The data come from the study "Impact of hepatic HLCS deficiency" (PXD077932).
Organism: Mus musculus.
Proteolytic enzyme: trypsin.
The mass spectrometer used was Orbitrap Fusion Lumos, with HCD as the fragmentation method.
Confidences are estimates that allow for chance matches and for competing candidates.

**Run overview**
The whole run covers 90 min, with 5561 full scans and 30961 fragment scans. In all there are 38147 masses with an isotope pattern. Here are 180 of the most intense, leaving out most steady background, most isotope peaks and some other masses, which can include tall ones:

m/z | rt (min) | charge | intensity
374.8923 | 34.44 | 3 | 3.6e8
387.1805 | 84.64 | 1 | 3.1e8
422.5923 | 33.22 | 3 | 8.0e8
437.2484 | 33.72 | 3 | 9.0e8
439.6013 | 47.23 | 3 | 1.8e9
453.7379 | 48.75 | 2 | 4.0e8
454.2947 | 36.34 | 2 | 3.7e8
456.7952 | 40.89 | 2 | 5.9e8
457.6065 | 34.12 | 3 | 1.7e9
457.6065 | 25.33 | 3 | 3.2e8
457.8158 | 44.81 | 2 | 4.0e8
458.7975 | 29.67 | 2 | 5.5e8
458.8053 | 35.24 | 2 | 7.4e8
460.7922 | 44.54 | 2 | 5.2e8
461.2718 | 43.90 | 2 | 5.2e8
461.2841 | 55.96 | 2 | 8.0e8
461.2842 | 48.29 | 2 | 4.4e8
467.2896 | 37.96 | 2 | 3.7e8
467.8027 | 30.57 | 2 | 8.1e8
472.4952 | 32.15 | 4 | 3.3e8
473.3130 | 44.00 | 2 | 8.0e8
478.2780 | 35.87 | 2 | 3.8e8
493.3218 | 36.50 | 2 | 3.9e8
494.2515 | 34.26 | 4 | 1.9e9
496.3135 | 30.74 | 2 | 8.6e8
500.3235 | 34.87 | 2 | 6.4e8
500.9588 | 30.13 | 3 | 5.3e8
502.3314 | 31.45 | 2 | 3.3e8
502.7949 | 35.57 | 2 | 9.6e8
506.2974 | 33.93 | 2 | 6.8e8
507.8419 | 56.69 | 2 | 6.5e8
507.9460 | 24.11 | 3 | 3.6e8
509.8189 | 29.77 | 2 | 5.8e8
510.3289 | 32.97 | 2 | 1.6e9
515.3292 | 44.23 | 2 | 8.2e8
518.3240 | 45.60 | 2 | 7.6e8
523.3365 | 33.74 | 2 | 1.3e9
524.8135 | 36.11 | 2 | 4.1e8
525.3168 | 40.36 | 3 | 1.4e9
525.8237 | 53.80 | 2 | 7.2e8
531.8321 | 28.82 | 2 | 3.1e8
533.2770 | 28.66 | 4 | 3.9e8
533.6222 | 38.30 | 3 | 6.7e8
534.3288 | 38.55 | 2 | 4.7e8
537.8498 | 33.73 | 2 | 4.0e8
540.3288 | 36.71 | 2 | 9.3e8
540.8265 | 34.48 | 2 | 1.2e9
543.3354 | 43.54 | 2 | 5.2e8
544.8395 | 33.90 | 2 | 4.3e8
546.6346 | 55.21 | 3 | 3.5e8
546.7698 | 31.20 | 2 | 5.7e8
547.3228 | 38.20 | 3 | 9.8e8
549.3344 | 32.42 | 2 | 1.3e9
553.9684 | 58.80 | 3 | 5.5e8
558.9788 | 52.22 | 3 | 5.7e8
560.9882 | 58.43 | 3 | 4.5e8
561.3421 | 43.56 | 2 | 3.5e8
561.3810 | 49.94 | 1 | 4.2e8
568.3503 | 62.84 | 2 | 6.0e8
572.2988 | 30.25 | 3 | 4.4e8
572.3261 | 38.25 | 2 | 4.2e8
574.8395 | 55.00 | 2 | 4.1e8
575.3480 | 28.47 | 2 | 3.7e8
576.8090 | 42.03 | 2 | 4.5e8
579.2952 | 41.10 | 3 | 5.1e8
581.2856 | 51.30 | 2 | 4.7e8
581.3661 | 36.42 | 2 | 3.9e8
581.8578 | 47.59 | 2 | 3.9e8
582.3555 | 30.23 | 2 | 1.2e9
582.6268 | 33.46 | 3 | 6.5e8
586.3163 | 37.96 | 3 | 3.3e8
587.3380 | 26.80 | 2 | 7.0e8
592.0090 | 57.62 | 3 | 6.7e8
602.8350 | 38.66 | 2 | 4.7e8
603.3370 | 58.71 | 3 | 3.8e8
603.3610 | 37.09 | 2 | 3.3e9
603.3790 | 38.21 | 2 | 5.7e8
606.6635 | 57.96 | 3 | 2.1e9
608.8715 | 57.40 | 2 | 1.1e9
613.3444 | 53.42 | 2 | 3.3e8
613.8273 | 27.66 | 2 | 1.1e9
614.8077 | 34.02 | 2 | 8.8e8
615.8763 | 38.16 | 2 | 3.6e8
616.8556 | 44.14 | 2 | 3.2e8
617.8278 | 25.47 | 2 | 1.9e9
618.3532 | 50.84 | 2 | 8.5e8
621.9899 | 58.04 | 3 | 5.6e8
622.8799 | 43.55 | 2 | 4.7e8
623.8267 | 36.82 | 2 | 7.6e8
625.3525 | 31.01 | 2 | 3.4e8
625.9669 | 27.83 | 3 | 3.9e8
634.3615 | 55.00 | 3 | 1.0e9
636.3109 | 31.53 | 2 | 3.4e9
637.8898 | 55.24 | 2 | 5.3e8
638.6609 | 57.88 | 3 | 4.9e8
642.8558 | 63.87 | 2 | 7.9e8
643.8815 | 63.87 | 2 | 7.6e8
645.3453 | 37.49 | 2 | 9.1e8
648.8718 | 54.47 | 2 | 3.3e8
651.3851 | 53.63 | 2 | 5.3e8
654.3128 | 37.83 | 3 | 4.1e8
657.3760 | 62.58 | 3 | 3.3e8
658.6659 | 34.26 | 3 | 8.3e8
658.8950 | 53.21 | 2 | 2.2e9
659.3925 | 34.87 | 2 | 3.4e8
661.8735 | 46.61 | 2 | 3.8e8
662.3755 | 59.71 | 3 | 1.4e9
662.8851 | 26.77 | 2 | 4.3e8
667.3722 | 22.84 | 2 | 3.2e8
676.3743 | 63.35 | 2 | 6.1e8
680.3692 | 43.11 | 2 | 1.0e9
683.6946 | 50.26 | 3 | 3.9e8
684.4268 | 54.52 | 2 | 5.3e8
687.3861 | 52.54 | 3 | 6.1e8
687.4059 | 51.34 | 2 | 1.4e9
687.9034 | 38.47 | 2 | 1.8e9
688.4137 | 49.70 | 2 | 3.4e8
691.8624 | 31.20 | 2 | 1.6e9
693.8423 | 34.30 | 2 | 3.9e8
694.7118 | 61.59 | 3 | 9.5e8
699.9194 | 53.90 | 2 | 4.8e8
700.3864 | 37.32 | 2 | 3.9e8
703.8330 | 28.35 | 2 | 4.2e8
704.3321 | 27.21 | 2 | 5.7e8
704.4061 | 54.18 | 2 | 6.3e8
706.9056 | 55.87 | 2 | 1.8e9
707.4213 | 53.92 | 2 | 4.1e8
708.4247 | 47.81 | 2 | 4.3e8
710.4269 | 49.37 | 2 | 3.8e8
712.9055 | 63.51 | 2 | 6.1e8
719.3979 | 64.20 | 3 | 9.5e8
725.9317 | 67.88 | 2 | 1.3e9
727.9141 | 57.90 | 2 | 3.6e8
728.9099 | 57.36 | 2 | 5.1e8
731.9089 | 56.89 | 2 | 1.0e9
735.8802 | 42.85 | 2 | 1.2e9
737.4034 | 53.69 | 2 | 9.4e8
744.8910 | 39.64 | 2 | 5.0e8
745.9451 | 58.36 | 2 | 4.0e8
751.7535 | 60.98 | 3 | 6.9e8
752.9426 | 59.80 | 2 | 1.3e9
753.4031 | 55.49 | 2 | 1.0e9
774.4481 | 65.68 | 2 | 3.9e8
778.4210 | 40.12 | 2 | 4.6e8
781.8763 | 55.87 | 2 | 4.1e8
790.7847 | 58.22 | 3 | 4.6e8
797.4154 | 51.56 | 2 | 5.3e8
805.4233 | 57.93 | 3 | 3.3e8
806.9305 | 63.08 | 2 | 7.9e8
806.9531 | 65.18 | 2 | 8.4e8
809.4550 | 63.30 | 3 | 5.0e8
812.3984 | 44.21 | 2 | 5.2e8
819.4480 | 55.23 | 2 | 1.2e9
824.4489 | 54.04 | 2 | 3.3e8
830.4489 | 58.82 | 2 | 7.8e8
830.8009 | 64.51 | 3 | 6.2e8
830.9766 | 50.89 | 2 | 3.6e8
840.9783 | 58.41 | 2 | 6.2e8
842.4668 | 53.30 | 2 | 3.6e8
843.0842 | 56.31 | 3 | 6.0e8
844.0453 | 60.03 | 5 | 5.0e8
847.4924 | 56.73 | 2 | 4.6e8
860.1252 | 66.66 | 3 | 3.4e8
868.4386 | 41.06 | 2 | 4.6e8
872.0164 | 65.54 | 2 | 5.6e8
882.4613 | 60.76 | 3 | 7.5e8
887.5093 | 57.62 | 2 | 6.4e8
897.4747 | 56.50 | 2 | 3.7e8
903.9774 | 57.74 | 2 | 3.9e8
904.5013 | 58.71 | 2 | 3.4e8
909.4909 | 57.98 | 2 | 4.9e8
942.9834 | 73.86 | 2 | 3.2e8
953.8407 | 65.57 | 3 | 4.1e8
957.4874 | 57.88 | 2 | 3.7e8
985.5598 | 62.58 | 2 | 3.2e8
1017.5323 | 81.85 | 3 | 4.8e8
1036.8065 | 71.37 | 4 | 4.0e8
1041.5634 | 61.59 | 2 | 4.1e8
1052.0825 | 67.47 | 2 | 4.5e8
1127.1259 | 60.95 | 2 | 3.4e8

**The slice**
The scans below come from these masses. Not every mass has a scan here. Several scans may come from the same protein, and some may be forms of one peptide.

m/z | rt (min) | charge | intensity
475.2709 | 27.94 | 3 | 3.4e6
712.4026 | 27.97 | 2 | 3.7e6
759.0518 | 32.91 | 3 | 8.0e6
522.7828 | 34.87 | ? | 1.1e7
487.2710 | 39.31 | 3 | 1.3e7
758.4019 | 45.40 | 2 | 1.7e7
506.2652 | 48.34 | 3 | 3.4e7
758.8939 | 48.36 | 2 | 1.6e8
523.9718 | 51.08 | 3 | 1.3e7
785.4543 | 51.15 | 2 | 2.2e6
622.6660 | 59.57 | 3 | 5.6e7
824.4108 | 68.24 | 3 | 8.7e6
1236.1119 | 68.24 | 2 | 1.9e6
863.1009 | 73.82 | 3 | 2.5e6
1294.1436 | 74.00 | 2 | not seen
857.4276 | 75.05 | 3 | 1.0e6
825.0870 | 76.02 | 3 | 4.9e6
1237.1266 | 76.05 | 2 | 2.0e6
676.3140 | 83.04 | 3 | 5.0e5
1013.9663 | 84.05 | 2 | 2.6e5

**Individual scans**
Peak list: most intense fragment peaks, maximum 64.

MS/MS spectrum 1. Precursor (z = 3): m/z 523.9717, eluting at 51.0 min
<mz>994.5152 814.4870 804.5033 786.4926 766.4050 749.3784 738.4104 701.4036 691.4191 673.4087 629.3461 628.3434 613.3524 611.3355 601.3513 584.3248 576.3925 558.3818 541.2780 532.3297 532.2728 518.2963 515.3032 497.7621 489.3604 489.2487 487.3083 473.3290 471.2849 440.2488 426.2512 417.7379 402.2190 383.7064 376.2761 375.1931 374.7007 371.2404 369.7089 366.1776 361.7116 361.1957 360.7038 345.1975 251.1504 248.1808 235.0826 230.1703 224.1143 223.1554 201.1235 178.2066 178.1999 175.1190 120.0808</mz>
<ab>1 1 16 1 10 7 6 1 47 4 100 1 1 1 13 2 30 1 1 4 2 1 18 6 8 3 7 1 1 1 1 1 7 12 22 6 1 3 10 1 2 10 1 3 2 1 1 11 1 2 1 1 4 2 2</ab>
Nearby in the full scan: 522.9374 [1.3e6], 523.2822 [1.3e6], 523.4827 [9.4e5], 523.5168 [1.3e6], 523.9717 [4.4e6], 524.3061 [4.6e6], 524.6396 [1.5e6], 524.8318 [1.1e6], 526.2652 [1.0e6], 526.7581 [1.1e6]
Peaks accounted for: 376.2761 y1+; 489.3604 y2+; 576.3925 y3+; 691.4191 y4+; 804.5033 y5+; 471.2849 y6++; 345.1975 b1+; 402.2190 b2+; 515.3032 b3+; 629.3461 b4+; 766.4050 b5+; 383.7064 b5++; 440.2488 b6++; 994.5152 b7+; 497.7621 b7++; 541.2780 b8++; 558.3818 y3-H2O+; 673.4087 y4-H2O+; 786.4926 y5-H2O+; 611.3355 b4-H2O+; 749.3784 b5-NH3+; 374.7007 b5-H2O++; 375.1931 b5-NH3++; 489.2487 b7-NH3++; 532.2728 b8-H2O++; 487.3083 a3+; 601.3513 a4+; 738.4104 a5+; 518.2963 prec-NH3+++; 201.1235 internal-SL; 223.1554 internal-HL-CO; 251.1504 internal-HL; 366.1776 internal-HLD; 230.1703 whole tag
Best candidate: [+229.1629]-DGLNHLDSLK[+229.1629], 99%

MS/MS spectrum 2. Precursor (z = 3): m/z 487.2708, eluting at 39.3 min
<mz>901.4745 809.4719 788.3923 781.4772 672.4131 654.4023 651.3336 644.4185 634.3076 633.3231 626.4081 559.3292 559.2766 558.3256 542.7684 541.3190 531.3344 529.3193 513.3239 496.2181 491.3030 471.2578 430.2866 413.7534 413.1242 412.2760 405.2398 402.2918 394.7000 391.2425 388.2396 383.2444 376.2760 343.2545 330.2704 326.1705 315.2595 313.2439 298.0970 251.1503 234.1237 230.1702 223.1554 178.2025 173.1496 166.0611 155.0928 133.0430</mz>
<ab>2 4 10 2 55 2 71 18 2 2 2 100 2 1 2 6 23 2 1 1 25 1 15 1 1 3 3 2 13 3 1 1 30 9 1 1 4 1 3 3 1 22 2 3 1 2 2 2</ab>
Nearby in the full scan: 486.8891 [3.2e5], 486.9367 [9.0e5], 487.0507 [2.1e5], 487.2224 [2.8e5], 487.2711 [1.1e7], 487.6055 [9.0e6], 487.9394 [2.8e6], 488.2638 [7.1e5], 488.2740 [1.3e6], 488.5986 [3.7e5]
Peaks accounted for: 376.2760 y1+; 491.3030 y2+; 651.3336 y3+; 326.1705 y3++; 788.3923 y4+; 394.7000 y4++; 901.4745 y5+; 559.2766 y7++; 343.2545 b1+; 430.2866 b2+; 559.3292 b3+; 672.4131 b4+; 809.4719 b5+; 405.2398 b5++; 542.7684 b7++; 633.3231 y3-H2O+; 634.3076 y3-NH3+; 412.2760 b2-H2O+; 541.3190 b3-H2O+; 654.4023 b4-H2O+; 315.2595 a1+; 402.2918 a2+; 531.3344 a3+; 644.4185 a4+; 781.4772 a5+; 223.1554 internal-LH-CO; 251.1503 internal-LH; 298.0970 internal-HC[+57.0215]; 413.1242 internal-HC[+57.0215]D; 133.0430 imm. C(cam); 230.1702 whole tag
Best candidate: [+229.1629]-LSELHC[+57.0215]DK[+229.1629], 99%

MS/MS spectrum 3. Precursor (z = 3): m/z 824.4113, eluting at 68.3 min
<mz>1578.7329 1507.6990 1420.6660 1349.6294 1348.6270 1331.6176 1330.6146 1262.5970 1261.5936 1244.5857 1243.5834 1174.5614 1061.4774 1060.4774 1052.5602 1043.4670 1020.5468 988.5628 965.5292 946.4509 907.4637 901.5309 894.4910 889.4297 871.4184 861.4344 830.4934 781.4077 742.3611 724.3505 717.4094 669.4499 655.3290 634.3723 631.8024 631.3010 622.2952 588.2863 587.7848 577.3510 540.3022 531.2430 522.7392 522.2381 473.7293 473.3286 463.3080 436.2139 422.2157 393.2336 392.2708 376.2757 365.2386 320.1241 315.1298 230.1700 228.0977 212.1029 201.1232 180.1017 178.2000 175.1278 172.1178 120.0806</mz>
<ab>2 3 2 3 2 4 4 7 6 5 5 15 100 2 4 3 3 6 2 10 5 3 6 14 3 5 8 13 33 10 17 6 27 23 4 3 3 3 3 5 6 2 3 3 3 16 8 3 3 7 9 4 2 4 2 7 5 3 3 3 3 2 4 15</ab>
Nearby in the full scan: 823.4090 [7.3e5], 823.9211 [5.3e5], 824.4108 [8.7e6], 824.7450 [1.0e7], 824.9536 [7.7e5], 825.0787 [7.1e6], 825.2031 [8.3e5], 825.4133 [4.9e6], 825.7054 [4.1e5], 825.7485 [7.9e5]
Peaks accounted for: 376.2757 y1+; 781.4077 y5+; 894.4910 y6+; 965.5292 y7+; 1052.5602 y8+; 393.2336 b1+; 540.3022 b2+; 655.3290 b3+; 742.3611 b4+; 889.4297 b5+; 946.4509 b6+; 1061.4774 b7+; 1174.5614 b8+; 1261.5936 b9+; 1348.6270 b10+; 724.3505 b4-H2O+; 871.4184 b5-H2O+; 1043.4670 b7-H2O+; 1243.5834 b9-H2O+; 1330.6146 b10-H2O+; 365.2386 a1+; 861.4344 a5+; 201.1232 internal-LS; 320.1241 internal-FGD; 120.0806 imm. F; 230.1700 whole tag; 1244.5857 b9-H2O+ 13C; 1262.5970 b9+ 13C; 1331.6176 b10-H2O+ 13C; 1349.6294 b10+ 13C
Best candidate: [+229.1629]-YFDSFGDLSSASAIM[+31.9898]GNAK[+229.1629], 85%

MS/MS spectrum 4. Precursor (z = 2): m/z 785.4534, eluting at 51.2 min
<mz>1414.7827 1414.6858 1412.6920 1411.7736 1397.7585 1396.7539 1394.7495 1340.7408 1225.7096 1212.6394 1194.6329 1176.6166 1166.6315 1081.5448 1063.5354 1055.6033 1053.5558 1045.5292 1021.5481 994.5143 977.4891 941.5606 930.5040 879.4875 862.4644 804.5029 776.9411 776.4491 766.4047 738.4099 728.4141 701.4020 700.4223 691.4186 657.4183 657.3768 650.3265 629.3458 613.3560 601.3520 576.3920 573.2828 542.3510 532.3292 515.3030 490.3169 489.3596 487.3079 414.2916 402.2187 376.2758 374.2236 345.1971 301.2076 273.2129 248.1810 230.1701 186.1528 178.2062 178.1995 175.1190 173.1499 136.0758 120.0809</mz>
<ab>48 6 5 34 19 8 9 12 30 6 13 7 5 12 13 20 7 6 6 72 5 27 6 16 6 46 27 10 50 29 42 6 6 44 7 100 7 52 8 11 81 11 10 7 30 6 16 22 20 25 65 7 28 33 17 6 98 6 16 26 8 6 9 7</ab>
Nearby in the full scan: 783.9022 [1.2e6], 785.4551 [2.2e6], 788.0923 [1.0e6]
Same neutral mass as scan 1, in a different charge state and at about the same time. Shared peaks include scan 1's b4+, b5+, b7+, y1+, y2+, y3+, y4+ and y5+.
Peaks accounted for: 376.2758 y1+; 489.3596 y2+; 576.3920 y3+; 691.4186 y4+; 804.5029 y5+; 941.5606 y6+; 1055.6033 y7+; 1225.7096 y9+; 613.3560 y9++; 345.1971 b1+; 402.2187 b2+; 515.3030 b3+; 629.3458 b4+; 766.4047 b5+; 879.4875 b6+; 994.5143 b7+; 1081.5448 b8+; 1194.6329 b9+; 862.4644 b6-NH3+; 977.4891 b7-NH3+; 1063.5354 b8-H2O+; 1176.6166 b9-H2O+; 374.2236 a2+; 487.3079 a3+; 601.3520 a4+; 738.4099 a5+; 1053.5558 a8+; 1166.6315 a9+; 776.4491 prec-H2O++; 776.9411 prec-NH3++; 230.1701 whole tag
Best candidate: [+229.1629]-DGLNHLDSLK[+229.1629], 99%

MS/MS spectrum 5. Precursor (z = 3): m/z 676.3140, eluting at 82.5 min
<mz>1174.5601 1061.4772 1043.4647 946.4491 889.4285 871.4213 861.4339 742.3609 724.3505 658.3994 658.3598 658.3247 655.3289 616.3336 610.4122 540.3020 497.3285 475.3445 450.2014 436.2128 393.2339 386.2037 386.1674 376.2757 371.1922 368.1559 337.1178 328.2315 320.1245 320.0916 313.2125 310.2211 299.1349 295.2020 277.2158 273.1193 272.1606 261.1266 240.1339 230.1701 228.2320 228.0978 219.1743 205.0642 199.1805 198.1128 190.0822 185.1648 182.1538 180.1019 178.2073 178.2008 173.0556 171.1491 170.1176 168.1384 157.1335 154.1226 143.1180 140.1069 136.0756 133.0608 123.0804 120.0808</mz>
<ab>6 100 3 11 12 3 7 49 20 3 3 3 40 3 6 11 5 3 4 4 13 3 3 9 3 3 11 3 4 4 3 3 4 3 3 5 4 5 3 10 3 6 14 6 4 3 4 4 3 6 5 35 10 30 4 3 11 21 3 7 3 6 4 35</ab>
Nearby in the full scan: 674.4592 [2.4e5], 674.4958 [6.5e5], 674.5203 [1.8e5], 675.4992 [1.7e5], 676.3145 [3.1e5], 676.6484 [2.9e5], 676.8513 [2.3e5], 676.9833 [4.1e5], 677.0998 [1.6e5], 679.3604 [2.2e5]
Against scan 3, this peptide measures about 444.29 Da lighter. The peaks in common include that scan's b1+, b2+, b3+, b4+, b5+, b6+, b7+ and b8+. Shifted by that mass: that scan's y5+ to 337.1178 (y3+ here), y6+ to 450.2014 (y4+ here).
Peaks accounted for: 133.0608 y1+; 190.0822 y2+; 337.1178 y3+; 450.2014 y4+; 393.2339 b1+; 540.3020 b2+; 655.3289 b3+; 742.3609 b4+; 889.4285 b5+; 946.4491 b6+; 1061.4772 b7+; 1174.5601 b8+; 173.0556 y2-NH3+; 273.1193 y3-CH4SO+; 320.0916 y3-NH3+; 386.2037 y4-CH4SO+; 724.3505 b4-H2O+; 871.4213 b5-H2O+; 1043.4647 b7-H2O+; 861.4339 a5+; 205.0642 internal-M[+15.9949]G; 261.1266 internal-IM[+15.9949]; 272.1606 internal-SAI; 320.1245 internal-FGD; 120.0808 imm. F; 136.0756 imm. Y; 230.1701 whole tag
Best candidate: [+229.1629]-YFDSFGDLSSASAIM[+15.9949]GN, 99%

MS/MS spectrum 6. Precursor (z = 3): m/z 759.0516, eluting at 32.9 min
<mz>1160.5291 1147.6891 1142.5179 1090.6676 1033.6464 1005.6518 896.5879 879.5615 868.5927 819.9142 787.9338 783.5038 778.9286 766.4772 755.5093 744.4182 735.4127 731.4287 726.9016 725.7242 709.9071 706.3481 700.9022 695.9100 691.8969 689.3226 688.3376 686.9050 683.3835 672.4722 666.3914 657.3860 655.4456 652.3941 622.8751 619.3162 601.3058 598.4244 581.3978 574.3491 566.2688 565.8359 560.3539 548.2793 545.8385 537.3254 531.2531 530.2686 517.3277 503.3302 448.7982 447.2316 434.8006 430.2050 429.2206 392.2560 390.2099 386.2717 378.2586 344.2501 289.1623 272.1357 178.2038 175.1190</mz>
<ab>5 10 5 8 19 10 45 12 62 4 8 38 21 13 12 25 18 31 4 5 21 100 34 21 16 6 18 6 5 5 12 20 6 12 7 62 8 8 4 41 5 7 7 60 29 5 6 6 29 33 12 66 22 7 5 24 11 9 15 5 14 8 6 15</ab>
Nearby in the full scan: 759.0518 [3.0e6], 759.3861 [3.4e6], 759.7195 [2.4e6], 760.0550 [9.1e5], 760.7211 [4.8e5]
Peaks accounted for: 175.1190 y1+; 289.1623 y2+; 390.2099 y3+; 447.2316 y4+; 548.2793 y5+; 619.3162 y6+; 706.3481 y7+; 386.2717 b1+; 598.4244 b3+; 655.4456 b4+; 783.5038 b5+; 392.2560 b5++; 896.5879 b6+; 448.7982 b6++; 1033.6464 b7+; 517.3277 b7++; 1090.6676 b8+; 545.8385 b8++; 1147.6891 b9+; 574.3491 b9++; 622.8751 b10++; 666.3914 b11++; 709.9071 b12++; 272.1357 y2-NH3+; 429.2206 y4-H2O+; 430.2050 y4-NH3+; 530.2686 y5-H2O+; 531.2531 y5-NH3+; 601.3058 y6-H2O+; 688.3376 y7-H2O+; 689.3226 y7-NH3+; 581.3978 b3-NH3+; 766.4772 b5-NH3+; 879.5615 b6-NH3+; 537.3254 b8-NH3++; 565.8359 b9-NH3++; 657.3860 b11-H2O++; 700.9022 b12-H2O++; 819.9142 b14-H2O++; 755.5093 a5+; 868.5927 a6+; 1005.6518 a7+
Best candidate: [+229.1629]-RVLGQLHGGPSSC[+47.9847]SATGTNR, 90%

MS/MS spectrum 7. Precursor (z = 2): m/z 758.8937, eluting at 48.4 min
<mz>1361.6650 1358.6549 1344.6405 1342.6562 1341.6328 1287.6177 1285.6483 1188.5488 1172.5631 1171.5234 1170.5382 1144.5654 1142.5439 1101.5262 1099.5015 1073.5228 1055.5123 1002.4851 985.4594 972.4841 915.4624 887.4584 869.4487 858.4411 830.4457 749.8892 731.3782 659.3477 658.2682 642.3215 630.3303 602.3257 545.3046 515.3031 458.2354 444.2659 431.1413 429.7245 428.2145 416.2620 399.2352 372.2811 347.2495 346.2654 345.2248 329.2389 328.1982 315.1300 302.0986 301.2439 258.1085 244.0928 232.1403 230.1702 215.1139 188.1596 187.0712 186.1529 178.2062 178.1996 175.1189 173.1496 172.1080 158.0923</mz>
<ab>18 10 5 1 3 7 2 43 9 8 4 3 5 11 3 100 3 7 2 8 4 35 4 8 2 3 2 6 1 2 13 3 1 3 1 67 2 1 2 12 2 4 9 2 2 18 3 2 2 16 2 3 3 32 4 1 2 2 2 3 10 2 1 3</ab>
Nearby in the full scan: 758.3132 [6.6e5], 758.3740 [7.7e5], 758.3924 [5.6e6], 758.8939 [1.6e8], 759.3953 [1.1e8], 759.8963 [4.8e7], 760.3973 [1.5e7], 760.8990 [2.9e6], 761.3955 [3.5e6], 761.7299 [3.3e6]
Peaks accounted for: 175.1189 y1+; 232.1403 y2+; 345.2248 y3+; 416.2620 y4+; 545.3046 y5+; 602.3257 y6+; 659.3477 y7+; 887.4584 y9+; 1002.4851 y10+; 1073.5228 y11+; 1188.5488 y12+; 329.2389 b1+; 444.2659 b2+; 515.3031 b3+; 630.3303 b4+; 858.4411 b6+; 915.4624 b7+; 972.4841 b8+; 1101.5262 b9+; 1172.5631 b10+; 1285.6483 b11+; 158.0923 y1-NH3+; 215.1139 y2-NH3+; 328.1982 y3-NH3+; 399.2352 y4-NH3+; 642.3215 y7-NH3+; 869.4487 y9-H2O+; 985.4594 y10-NH3+; 1055.5123 y11-H2O+; 1170.5382 y12-H2O+; 1171.5234 y12-NH3+; 301.2439 a1+; 830.4457 a6+; 1144.5654 a10+; 749.8892 prec-H2O++; 187.0712 internal-N[+0.9840]A; 244.0928 internal-GGE; 258.1085 internal-GEA; 302.0986 internal-N[+0.9840]AD; 315.1300 internal-GGEA; 431.1413 internal-N[+0.9840]ADE; 230.1702 whole tag
Best candidate: [+229.1629]-VN[+0.9840]ADEVGGEALGR, 99%

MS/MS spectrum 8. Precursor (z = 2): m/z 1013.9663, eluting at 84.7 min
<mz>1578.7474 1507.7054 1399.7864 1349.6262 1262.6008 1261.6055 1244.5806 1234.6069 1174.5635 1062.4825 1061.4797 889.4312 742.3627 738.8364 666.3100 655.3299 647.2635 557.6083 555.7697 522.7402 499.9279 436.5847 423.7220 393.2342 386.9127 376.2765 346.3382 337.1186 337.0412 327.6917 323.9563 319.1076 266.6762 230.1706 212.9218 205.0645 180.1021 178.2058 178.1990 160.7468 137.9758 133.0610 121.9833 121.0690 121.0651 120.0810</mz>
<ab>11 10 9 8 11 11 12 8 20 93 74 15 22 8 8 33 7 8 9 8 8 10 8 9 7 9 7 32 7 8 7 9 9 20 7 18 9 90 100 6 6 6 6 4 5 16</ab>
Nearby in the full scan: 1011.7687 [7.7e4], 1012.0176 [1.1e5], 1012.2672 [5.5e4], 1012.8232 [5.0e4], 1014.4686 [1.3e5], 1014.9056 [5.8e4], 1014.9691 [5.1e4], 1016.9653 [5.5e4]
Same neutral mass as scan 5, at another charge, but 2 min later. Shared peaks include that scan's b1+, b3+, b4+, b5+, b7+, b8+, y1+ and y3+.
Peaks accounted for: 133.0610 y1+; 337.1186 y3+; 393.2342 b1+; 655.3299 b3+; 742.3627 b4+; 889.4312 b5+; 1061.4797 b7+; 1174.5635 b8+; 1261.6055 b9+; 319.1076 y3-H2O+; 120.0810 imm. F; 230.1706 whole tag; 1062.4825 b7+ 13C; 1262.6008 b9+ 13C
Best candidate: [+229.1629]-YFDSFGDLSSASAIM[+15.9949]GN, 99%

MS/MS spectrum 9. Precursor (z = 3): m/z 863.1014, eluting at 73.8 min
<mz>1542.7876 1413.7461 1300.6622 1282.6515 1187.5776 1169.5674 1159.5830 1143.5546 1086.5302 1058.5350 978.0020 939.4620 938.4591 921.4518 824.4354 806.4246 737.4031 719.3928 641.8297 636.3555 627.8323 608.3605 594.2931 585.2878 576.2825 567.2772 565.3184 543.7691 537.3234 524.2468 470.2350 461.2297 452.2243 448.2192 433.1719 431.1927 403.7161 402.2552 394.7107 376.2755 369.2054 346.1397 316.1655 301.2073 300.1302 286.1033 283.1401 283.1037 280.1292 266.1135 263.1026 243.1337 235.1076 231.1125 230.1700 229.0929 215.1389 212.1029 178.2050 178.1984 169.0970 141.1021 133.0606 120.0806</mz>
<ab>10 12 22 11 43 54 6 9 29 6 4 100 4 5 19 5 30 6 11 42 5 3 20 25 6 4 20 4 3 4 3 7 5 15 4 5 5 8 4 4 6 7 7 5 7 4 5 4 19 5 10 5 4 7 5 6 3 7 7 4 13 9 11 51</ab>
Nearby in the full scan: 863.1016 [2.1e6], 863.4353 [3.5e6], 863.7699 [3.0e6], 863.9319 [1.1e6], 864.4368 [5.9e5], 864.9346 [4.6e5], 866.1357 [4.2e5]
Peaks accounted for: 133.0606 y1+; 280.1292 y2+; 448.2192 y4+; 301.2073 b1+; 402.2552 b2+; 565.3184 b3+; 636.3555 b4+; 737.4031 b5+; 824.4354 b6+; 939.4620 b7+; 1086.5302 b8+; 1187.5776 b9+; 1300.6622 b10+; 1413.7461 b11+; 1542.7876 b12+; 263.1026 y2-NH3+; 431.1927 y4-NH3+; 719.3928 b5-H2O+; 806.4246 b6-H2O+; 921.4518 b7-H2O+; 1169.5674 b9-H2O+; 1282.6515 b10-H2O+; 537.3234 a3+; 608.3605 a4+; 1058.5350 a8+; 1159.5830 a9+; 141.1021 internal-PA-CO; 169.0970 internal-PA; 212.1029 internal-NP; 215.1389 internal-TL; 229.0929 internal-NN; 235.1076 internal-YA; 243.1337 internal-LE; 283.1401 internal-ANP; 300.1302 internal-NNA; 316.1655 internal-PAF; 120.0806 imm. F; 230.1700 whole tag
Best candidate: [+229.1629]-ATYATSDFTLLELNNAANPAFN, 99%

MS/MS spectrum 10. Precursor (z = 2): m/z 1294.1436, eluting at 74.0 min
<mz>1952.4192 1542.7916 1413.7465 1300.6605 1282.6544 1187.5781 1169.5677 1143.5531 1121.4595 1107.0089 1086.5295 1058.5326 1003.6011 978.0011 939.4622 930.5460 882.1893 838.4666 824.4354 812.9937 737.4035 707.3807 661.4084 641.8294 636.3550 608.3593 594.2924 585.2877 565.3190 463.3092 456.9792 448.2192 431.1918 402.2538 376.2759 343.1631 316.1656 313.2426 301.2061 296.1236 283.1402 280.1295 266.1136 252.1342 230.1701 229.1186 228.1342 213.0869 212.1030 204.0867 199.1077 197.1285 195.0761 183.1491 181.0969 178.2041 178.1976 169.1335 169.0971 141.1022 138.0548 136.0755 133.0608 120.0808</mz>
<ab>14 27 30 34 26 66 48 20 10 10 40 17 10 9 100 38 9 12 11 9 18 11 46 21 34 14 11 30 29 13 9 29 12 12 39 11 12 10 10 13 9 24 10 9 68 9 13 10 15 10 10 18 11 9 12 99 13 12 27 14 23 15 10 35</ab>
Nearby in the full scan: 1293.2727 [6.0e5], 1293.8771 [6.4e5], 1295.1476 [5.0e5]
The same neutral mass as scan 9, at another charge and at about the same time. The peaks in common include that scan's b8+, b9+, b10+, b11+, b12+, y1+, y2+ and y4+.
Peaks accounted for: 133.0608 y1+; 280.1295 y2+; 448.2192 y4+; 301.2061 b1+; 402.2538 b2+; 565.3190 b3+; 636.3550 b4+; 737.4035 b5+; 824.4354 b6+; 939.4622 b7+; 1086.5295 b8+; 1187.5781 b9+; 1300.6605 b10+; 1413.7465 b11+; 1542.7916 b12+; 431.1918 y4-NH3+; 1169.5677 b9-H2O+; 1282.6544 b10-H2O+; 608.3593 a4+; 1058.5326 a8+; 141.1022 internal-PA-CO; 169.0971 internal-PA; 212.1030 internal-NP; 228.1342 internal-LN; 283.1402 internal-ANP; 316.1656 internal-PAF; 120.0808 imm. F; 136.0755 imm. Y; 230.1701 whole tag
Best candidate: [+229.1629]-ATYATSDFTLLELNNAANPAFN, 99%

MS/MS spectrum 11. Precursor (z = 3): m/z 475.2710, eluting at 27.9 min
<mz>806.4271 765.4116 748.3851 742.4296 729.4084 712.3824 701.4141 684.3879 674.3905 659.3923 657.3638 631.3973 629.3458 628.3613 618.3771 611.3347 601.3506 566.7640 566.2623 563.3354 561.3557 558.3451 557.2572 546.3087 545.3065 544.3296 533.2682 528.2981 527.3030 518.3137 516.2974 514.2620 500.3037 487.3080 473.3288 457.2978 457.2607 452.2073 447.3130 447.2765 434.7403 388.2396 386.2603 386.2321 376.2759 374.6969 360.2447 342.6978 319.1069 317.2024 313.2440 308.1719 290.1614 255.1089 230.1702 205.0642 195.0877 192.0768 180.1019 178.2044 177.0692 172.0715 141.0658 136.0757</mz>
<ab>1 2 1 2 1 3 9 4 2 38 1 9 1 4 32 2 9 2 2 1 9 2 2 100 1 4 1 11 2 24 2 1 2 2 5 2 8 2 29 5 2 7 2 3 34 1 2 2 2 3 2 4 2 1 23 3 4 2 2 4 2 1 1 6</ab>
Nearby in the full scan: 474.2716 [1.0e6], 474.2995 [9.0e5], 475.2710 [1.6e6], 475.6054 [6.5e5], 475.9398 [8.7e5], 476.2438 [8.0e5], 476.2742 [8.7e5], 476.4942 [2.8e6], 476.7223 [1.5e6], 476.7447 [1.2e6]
Peaks accounted for: 376.2759 y1+; 447.3130 y2+; 561.3557 y3+; 618.3771 y4+; 765.4116 y5+; 317.2024 b1+; 388.2396 b2+; 546.3087 b4+; 659.3923 b5+; 806.4271 b6+; 544.3296 y3-NH3+; 601.3506 y4-NH3+; 701.4141 y5-CH4SO+; 748.3851 y5-NH3+; 374.6969 y5-NH3++; 457.2607 b3-H2O+; 528.2981 b4-H2O+; 742.4296 b6-CH4SO+; 360.2447 a2+; 447.2765 a3+; 518.3137 a4+; 631.3973 a5+; 172.0715 internal-GN; 177.0692 internal-M[+15.9949]G-CO; 205.0642 internal-M[+15.9949]G; 319.1069 internal-M[+15.9949]GN; 230.1702 whole tag
Best candidate: [+229.1629]-SASAIM[+15.9949]GNAK[+229.1629], 99%

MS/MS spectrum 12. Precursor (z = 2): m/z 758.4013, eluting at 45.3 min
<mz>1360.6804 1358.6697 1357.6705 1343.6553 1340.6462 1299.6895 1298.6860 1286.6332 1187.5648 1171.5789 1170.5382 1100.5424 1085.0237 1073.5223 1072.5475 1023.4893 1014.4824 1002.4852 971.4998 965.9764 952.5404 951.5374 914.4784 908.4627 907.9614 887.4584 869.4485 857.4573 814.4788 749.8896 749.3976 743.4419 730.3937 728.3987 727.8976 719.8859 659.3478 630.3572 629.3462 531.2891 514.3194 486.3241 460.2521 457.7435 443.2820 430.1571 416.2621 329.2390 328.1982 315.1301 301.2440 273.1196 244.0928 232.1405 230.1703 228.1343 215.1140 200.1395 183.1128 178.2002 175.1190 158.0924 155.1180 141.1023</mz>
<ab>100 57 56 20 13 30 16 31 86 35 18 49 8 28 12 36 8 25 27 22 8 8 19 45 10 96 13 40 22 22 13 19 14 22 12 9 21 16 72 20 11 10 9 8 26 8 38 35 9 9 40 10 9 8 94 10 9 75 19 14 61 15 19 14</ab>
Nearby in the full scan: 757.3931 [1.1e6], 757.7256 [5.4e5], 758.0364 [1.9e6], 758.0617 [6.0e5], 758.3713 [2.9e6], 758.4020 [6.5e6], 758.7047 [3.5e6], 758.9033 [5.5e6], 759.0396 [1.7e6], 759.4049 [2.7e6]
Compared with scan 7, the neutral mass is about 0.98 Da lighter. Shared peaks include scan 7's b1+, y1+, y2+, y4+, y7+, y9+, y10+ and y11+. Moved by the same mass: scan 7's b2+ to 443.2820, b3+ to 514.3194, b4+ to 629.3462, b6+ to 857.4573, b7+ to 914.4784.
Peaks accounted for: 175.1190 y1+; 232.1405 y2+; 416.2621 y4+; 659.3478 y7+; 887.4584 y9+; 1002.4852 y10+; 1073.5223 y11+; 1187.5648 y12+; 329.2390 b1+; 443.2820 b2+; 514.3194 b3+; 629.3462 b4+; 857.4573 b6+; 914.4784 b7+; 971.4998 b8+; 1100.5424 b9+; 1171.5789 b10+; 158.0924 y1-NH3+; 215.1140 y2-NH3+; 328.1982 y3-NH3+; 869.4485 y9-H2O+; 1170.5382 y12-NH3+; 301.2440 a1+; 486.3241 a3+; 1072.5475 a9+; 749.3976 prec-H2O++; 749.8896 prec-NH3++; 244.0928 internal-GGE; 315.1301 internal-GGEA; 430.1571 internal-NADE; 230.1703 whole tag
Best candidate: [+229.1629]-VNADEVGGEALGR, 99%

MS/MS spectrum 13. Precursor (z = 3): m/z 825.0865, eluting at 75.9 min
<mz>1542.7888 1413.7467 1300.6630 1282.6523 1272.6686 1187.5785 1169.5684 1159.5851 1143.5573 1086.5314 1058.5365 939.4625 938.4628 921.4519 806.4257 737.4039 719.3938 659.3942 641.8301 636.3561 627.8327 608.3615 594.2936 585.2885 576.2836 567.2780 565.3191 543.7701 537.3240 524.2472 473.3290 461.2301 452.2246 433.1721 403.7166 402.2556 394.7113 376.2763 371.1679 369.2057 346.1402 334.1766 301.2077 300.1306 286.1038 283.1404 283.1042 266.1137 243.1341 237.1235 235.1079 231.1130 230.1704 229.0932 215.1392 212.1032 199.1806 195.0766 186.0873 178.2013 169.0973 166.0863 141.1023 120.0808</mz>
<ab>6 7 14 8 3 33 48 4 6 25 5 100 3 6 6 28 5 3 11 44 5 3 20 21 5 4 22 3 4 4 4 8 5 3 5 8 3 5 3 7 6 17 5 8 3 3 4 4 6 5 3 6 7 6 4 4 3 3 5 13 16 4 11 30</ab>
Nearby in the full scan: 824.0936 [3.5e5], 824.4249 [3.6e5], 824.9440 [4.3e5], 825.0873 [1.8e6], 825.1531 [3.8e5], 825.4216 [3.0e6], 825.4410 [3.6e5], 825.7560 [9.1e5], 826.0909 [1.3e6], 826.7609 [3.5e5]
Compared with scan 10, this peptide measures about 114.03 Da lighter. Shared peaks include that scan's b4+, b5+, b7+, b8+, b9+, b10+, b11+ and b12+. Shifted by that mass: scan 10's y4+ to 334.1766 (y3+ here).
Peaks accounted for: 166.0863 y1+; 237.1235 y2+; 334.1766 y3+; 301.2077 b1+; 402.2556 b2+; 565.3191 b3+; 636.3561 b4+; 737.4039 b5+; 939.4625 b7+; 1086.5314 b8+; 1187.5785 b9+; 1300.6630 b10+; 1413.7467 b11+; 1542.7888 b12+; 719.3938 b5-H2O+; 806.4257 b6-H2O+; 921.4519 b7-H2O+; 1169.5684 b9-H2O+; 1282.6523 b10-H2O+; 537.3240 a3+; 608.3615 a4+; 1058.5365 a8+; 1159.5851 a9+; 1272.6686 a10+; 141.1023 internal-PA-CO; 169.0973 internal-PA; 186.0873 internal-NA; 212.1032 internal-NP; 215.1392 internal-TL; 229.0932 internal-NN; 235.1079 internal-YA; 243.1341 internal-LE; 283.1404 internal-ANP; 300.1306 internal-NNA; 371.1679 internal-NNAA; 120.0808 imm. F; 230.1704 whole tag
Best candidate: [+229.1629]-ATYATSDFTLLELNNAANPAF, 99%

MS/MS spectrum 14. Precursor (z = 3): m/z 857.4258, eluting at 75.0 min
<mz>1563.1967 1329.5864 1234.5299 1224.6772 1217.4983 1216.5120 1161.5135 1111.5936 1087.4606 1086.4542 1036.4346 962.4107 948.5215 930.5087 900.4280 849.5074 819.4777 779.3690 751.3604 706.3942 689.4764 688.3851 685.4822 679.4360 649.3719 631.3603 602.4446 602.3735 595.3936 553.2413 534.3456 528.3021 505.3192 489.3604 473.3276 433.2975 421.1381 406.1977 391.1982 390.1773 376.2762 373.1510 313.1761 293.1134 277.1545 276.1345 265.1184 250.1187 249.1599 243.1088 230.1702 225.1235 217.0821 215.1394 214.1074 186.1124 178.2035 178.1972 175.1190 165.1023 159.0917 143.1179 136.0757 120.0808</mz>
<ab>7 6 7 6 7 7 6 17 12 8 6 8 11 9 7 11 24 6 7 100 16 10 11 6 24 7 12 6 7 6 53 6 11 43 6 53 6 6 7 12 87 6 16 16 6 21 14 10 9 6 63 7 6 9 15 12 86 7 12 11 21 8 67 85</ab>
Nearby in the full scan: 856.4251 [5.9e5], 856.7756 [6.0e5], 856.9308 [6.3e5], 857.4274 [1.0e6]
Peaks accounted for: 376.2762 y1+; 433.2975 y2+; 534.3456 y3+; 649.3719 y4+; 706.3942 y5+; 819.4777 y6+; 948.5215 y7+; 1111.5936 y8+; 1224.6772 y9+; 276.1345 b2+; 390.1773 b3+; 553.2413 b4+; 1086.4542 b9+; 631.3603 y4-H2O+; 688.3851 y5-H2O+; 930.5087 y7-H2O+; 373.1510 b3-NH3+; 1329.5864 b11-NH3+; 215.1394 internal-LT; 217.0821 internal-DT; 243.1088 internal-QN; 249.1599 internal-YL-CO; 265.1184 internal-YE-CO; 277.1545 internal-YL; 293.1134 internal-YE; 391.1982 internal-NYL; 406.1977 internal-LYE; 421.1381 internal-TM[+15.9949]DG; 120.0808 imm. F; 136.0757 imm. Y; 230.1702 whole tag
Best candidate: FQNYLTM[+15.9949]DGFLLYELGDTGK[+229.1629], 99%

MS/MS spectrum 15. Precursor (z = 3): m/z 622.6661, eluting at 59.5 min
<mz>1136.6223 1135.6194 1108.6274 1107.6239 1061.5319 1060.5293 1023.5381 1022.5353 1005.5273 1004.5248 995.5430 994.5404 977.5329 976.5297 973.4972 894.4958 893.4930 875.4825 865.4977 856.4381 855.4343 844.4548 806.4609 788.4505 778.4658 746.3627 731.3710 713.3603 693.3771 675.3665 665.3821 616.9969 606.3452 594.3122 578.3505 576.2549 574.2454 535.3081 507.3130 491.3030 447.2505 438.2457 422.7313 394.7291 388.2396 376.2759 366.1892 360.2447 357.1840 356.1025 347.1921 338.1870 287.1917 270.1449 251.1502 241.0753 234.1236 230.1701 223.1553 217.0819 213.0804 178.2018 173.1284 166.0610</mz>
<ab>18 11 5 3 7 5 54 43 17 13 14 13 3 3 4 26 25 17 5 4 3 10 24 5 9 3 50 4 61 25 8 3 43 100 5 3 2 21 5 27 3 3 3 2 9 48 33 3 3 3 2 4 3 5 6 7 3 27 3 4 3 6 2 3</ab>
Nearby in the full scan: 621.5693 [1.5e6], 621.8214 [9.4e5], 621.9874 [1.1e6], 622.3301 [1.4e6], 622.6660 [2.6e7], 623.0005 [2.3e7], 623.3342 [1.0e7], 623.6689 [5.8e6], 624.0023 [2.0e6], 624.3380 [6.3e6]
Peaks accounted for: 376.2759 y1+; 491.3030 y2+; 594.3122 y3+; 731.3710 y4+; 366.1892 y4++; 844.4548 y5+; 422.7313 y5++; 973.4972 y6+; 1060.5293 y7+; 287.1917 b1+; 388.2396 b2+; 535.3081 b3+; 606.3452 b4+; 693.3771 b5+; 806.4609 b6+; 893.4930 b7+; 1022.5353 b8+; 1135.6194 b9+; 713.3603 y4-H2O+; 357.1840 y4-H2O++; 675.3665 b5-H2O+; 788.4505 b6-H2O+; 875.4825 b7-H2O+; 1004.5248 b8-H2O+; 360.2447 a2+; 507.3130 a3+; 578.3505 a4+; 665.3821 a5+; 778.4658 a6+; 865.4977 a7+; 994.5404 a8+; 1107.6239 a9+; 616.9969 prec-NH3+++; 213.0804 internal-HC-CO; 217.0819 internal-SE; 223.1553 internal-LH-CO; 241.0753 internal-HC; 251.1502 internal-LH; 356.1025 internal-HCD; 230.1701 whole tag; 894.4958 b7+ 13C; 995.5430 a8+ 13C; 1023.5381 b8+ 13C; 1061.5319 y7+ 13C
Best candidate: [+229.1629]-GTFASLSELHCDK[+229.1629], 99%

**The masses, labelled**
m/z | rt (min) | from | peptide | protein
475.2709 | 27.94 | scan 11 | [+229.1629]-SASAIM[+15.9949]GNAK[+229.1629] | Hbb-bs
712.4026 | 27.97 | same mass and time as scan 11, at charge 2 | [+229.1629]-SASAIM[+15.9949]GNAK[+229.1629] | Hbb-bs
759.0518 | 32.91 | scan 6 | [+229.1629]-RVLGQLHGGPSSC[+47.9847]SATGTNR | Protease 1 (P15636) of Achromobacter lyticus, a contaminant
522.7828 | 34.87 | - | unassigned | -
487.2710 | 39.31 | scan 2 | [+229.1629]-LSELHC[+57.0215]DK[+229.1629] | Hbb-bs (or a close relative)
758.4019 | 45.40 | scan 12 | [+229.1629]-VNADEVGGEALGR | Hbb-bs
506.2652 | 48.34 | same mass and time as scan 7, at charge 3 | [+229.1629]-VN[+0.9840]ADEVGGEALGR | Hbb-bs
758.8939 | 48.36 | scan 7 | [+229.1629]-VN[+0.9840]ADEVGGEALGR | Hbb-bs
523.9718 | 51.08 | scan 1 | [+229.1629]-DGLNHLDSLK[+229.1629] | Hbb-bs
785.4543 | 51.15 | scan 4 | [+229.1629]-DGLNHLDSLK[+229.1629] | Hbb-bs
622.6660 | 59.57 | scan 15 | [+229.1629]-GTFASLSELHCDK[+229.1629] | Hbb-bs (or a close relative)
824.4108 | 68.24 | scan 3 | [+229.1629]-YFDSFGDLSSASAIM[+31.9898]GNAK[+229.1629] | Hbb-bs
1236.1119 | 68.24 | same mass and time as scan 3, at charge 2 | [+229.1629]-YFDSFGDLSSASAIM[+31.9898]GNAK[+229.1629] | Hbb-bs
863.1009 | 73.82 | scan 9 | [+229.1629]-ATYATSDFTLLELNNAANPAFN | Protease 1 (P15636) of Achromobacter lyticus, a contaminant
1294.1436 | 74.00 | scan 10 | [+229.1629]-ATYATSDFTLLELNNAANPAFN | Protease 1 (P15636) of Achromobacter lyticus, a contaminant
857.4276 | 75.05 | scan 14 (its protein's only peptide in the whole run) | FQNYLTM[+15.9949]DGFLLYELGDTGK[+229.1629] | Tmx3 (rests on one peptide)
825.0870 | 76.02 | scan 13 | [+229.1629]-ATYATSDFTLLELNNAANPAF | Protease 1 (P15636) of Achromobacter lyticus, a contaminant
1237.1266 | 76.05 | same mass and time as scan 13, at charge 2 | [+229.1629]-ATYATSDFTLLELNNAANPAF | Protease 1 (P15636) of Achromobacter lyticus, a contaminant
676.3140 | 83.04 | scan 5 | [+229.1629]-YFDSFGDLSSASAIM[+15.9949]GN | Hbb-bs (or a close relative)
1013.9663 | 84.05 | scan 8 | [+229.1629]-YFDSFGDLSSASAIM[+15.9949]GN | Hbb-bs (or a close relative)

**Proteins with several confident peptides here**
- Scans 1, 2, 3, 4, 5, 7, 8, 11, 12 and 15: 7 peptides of Beta-globin (Hbb-bs, A8DUK4). These scans cover residues 19-31, 42-60 and 74-96 of its 147 residues. 3 of the peptides could also come from a close relative.
- Scans 6, 9, 10 and 13: 3 peptides of Protease 1 (P15636, Achromobacter lyticus), a common contaminant. These scans cover residues 312-333 and 409-428 of its 653 residues.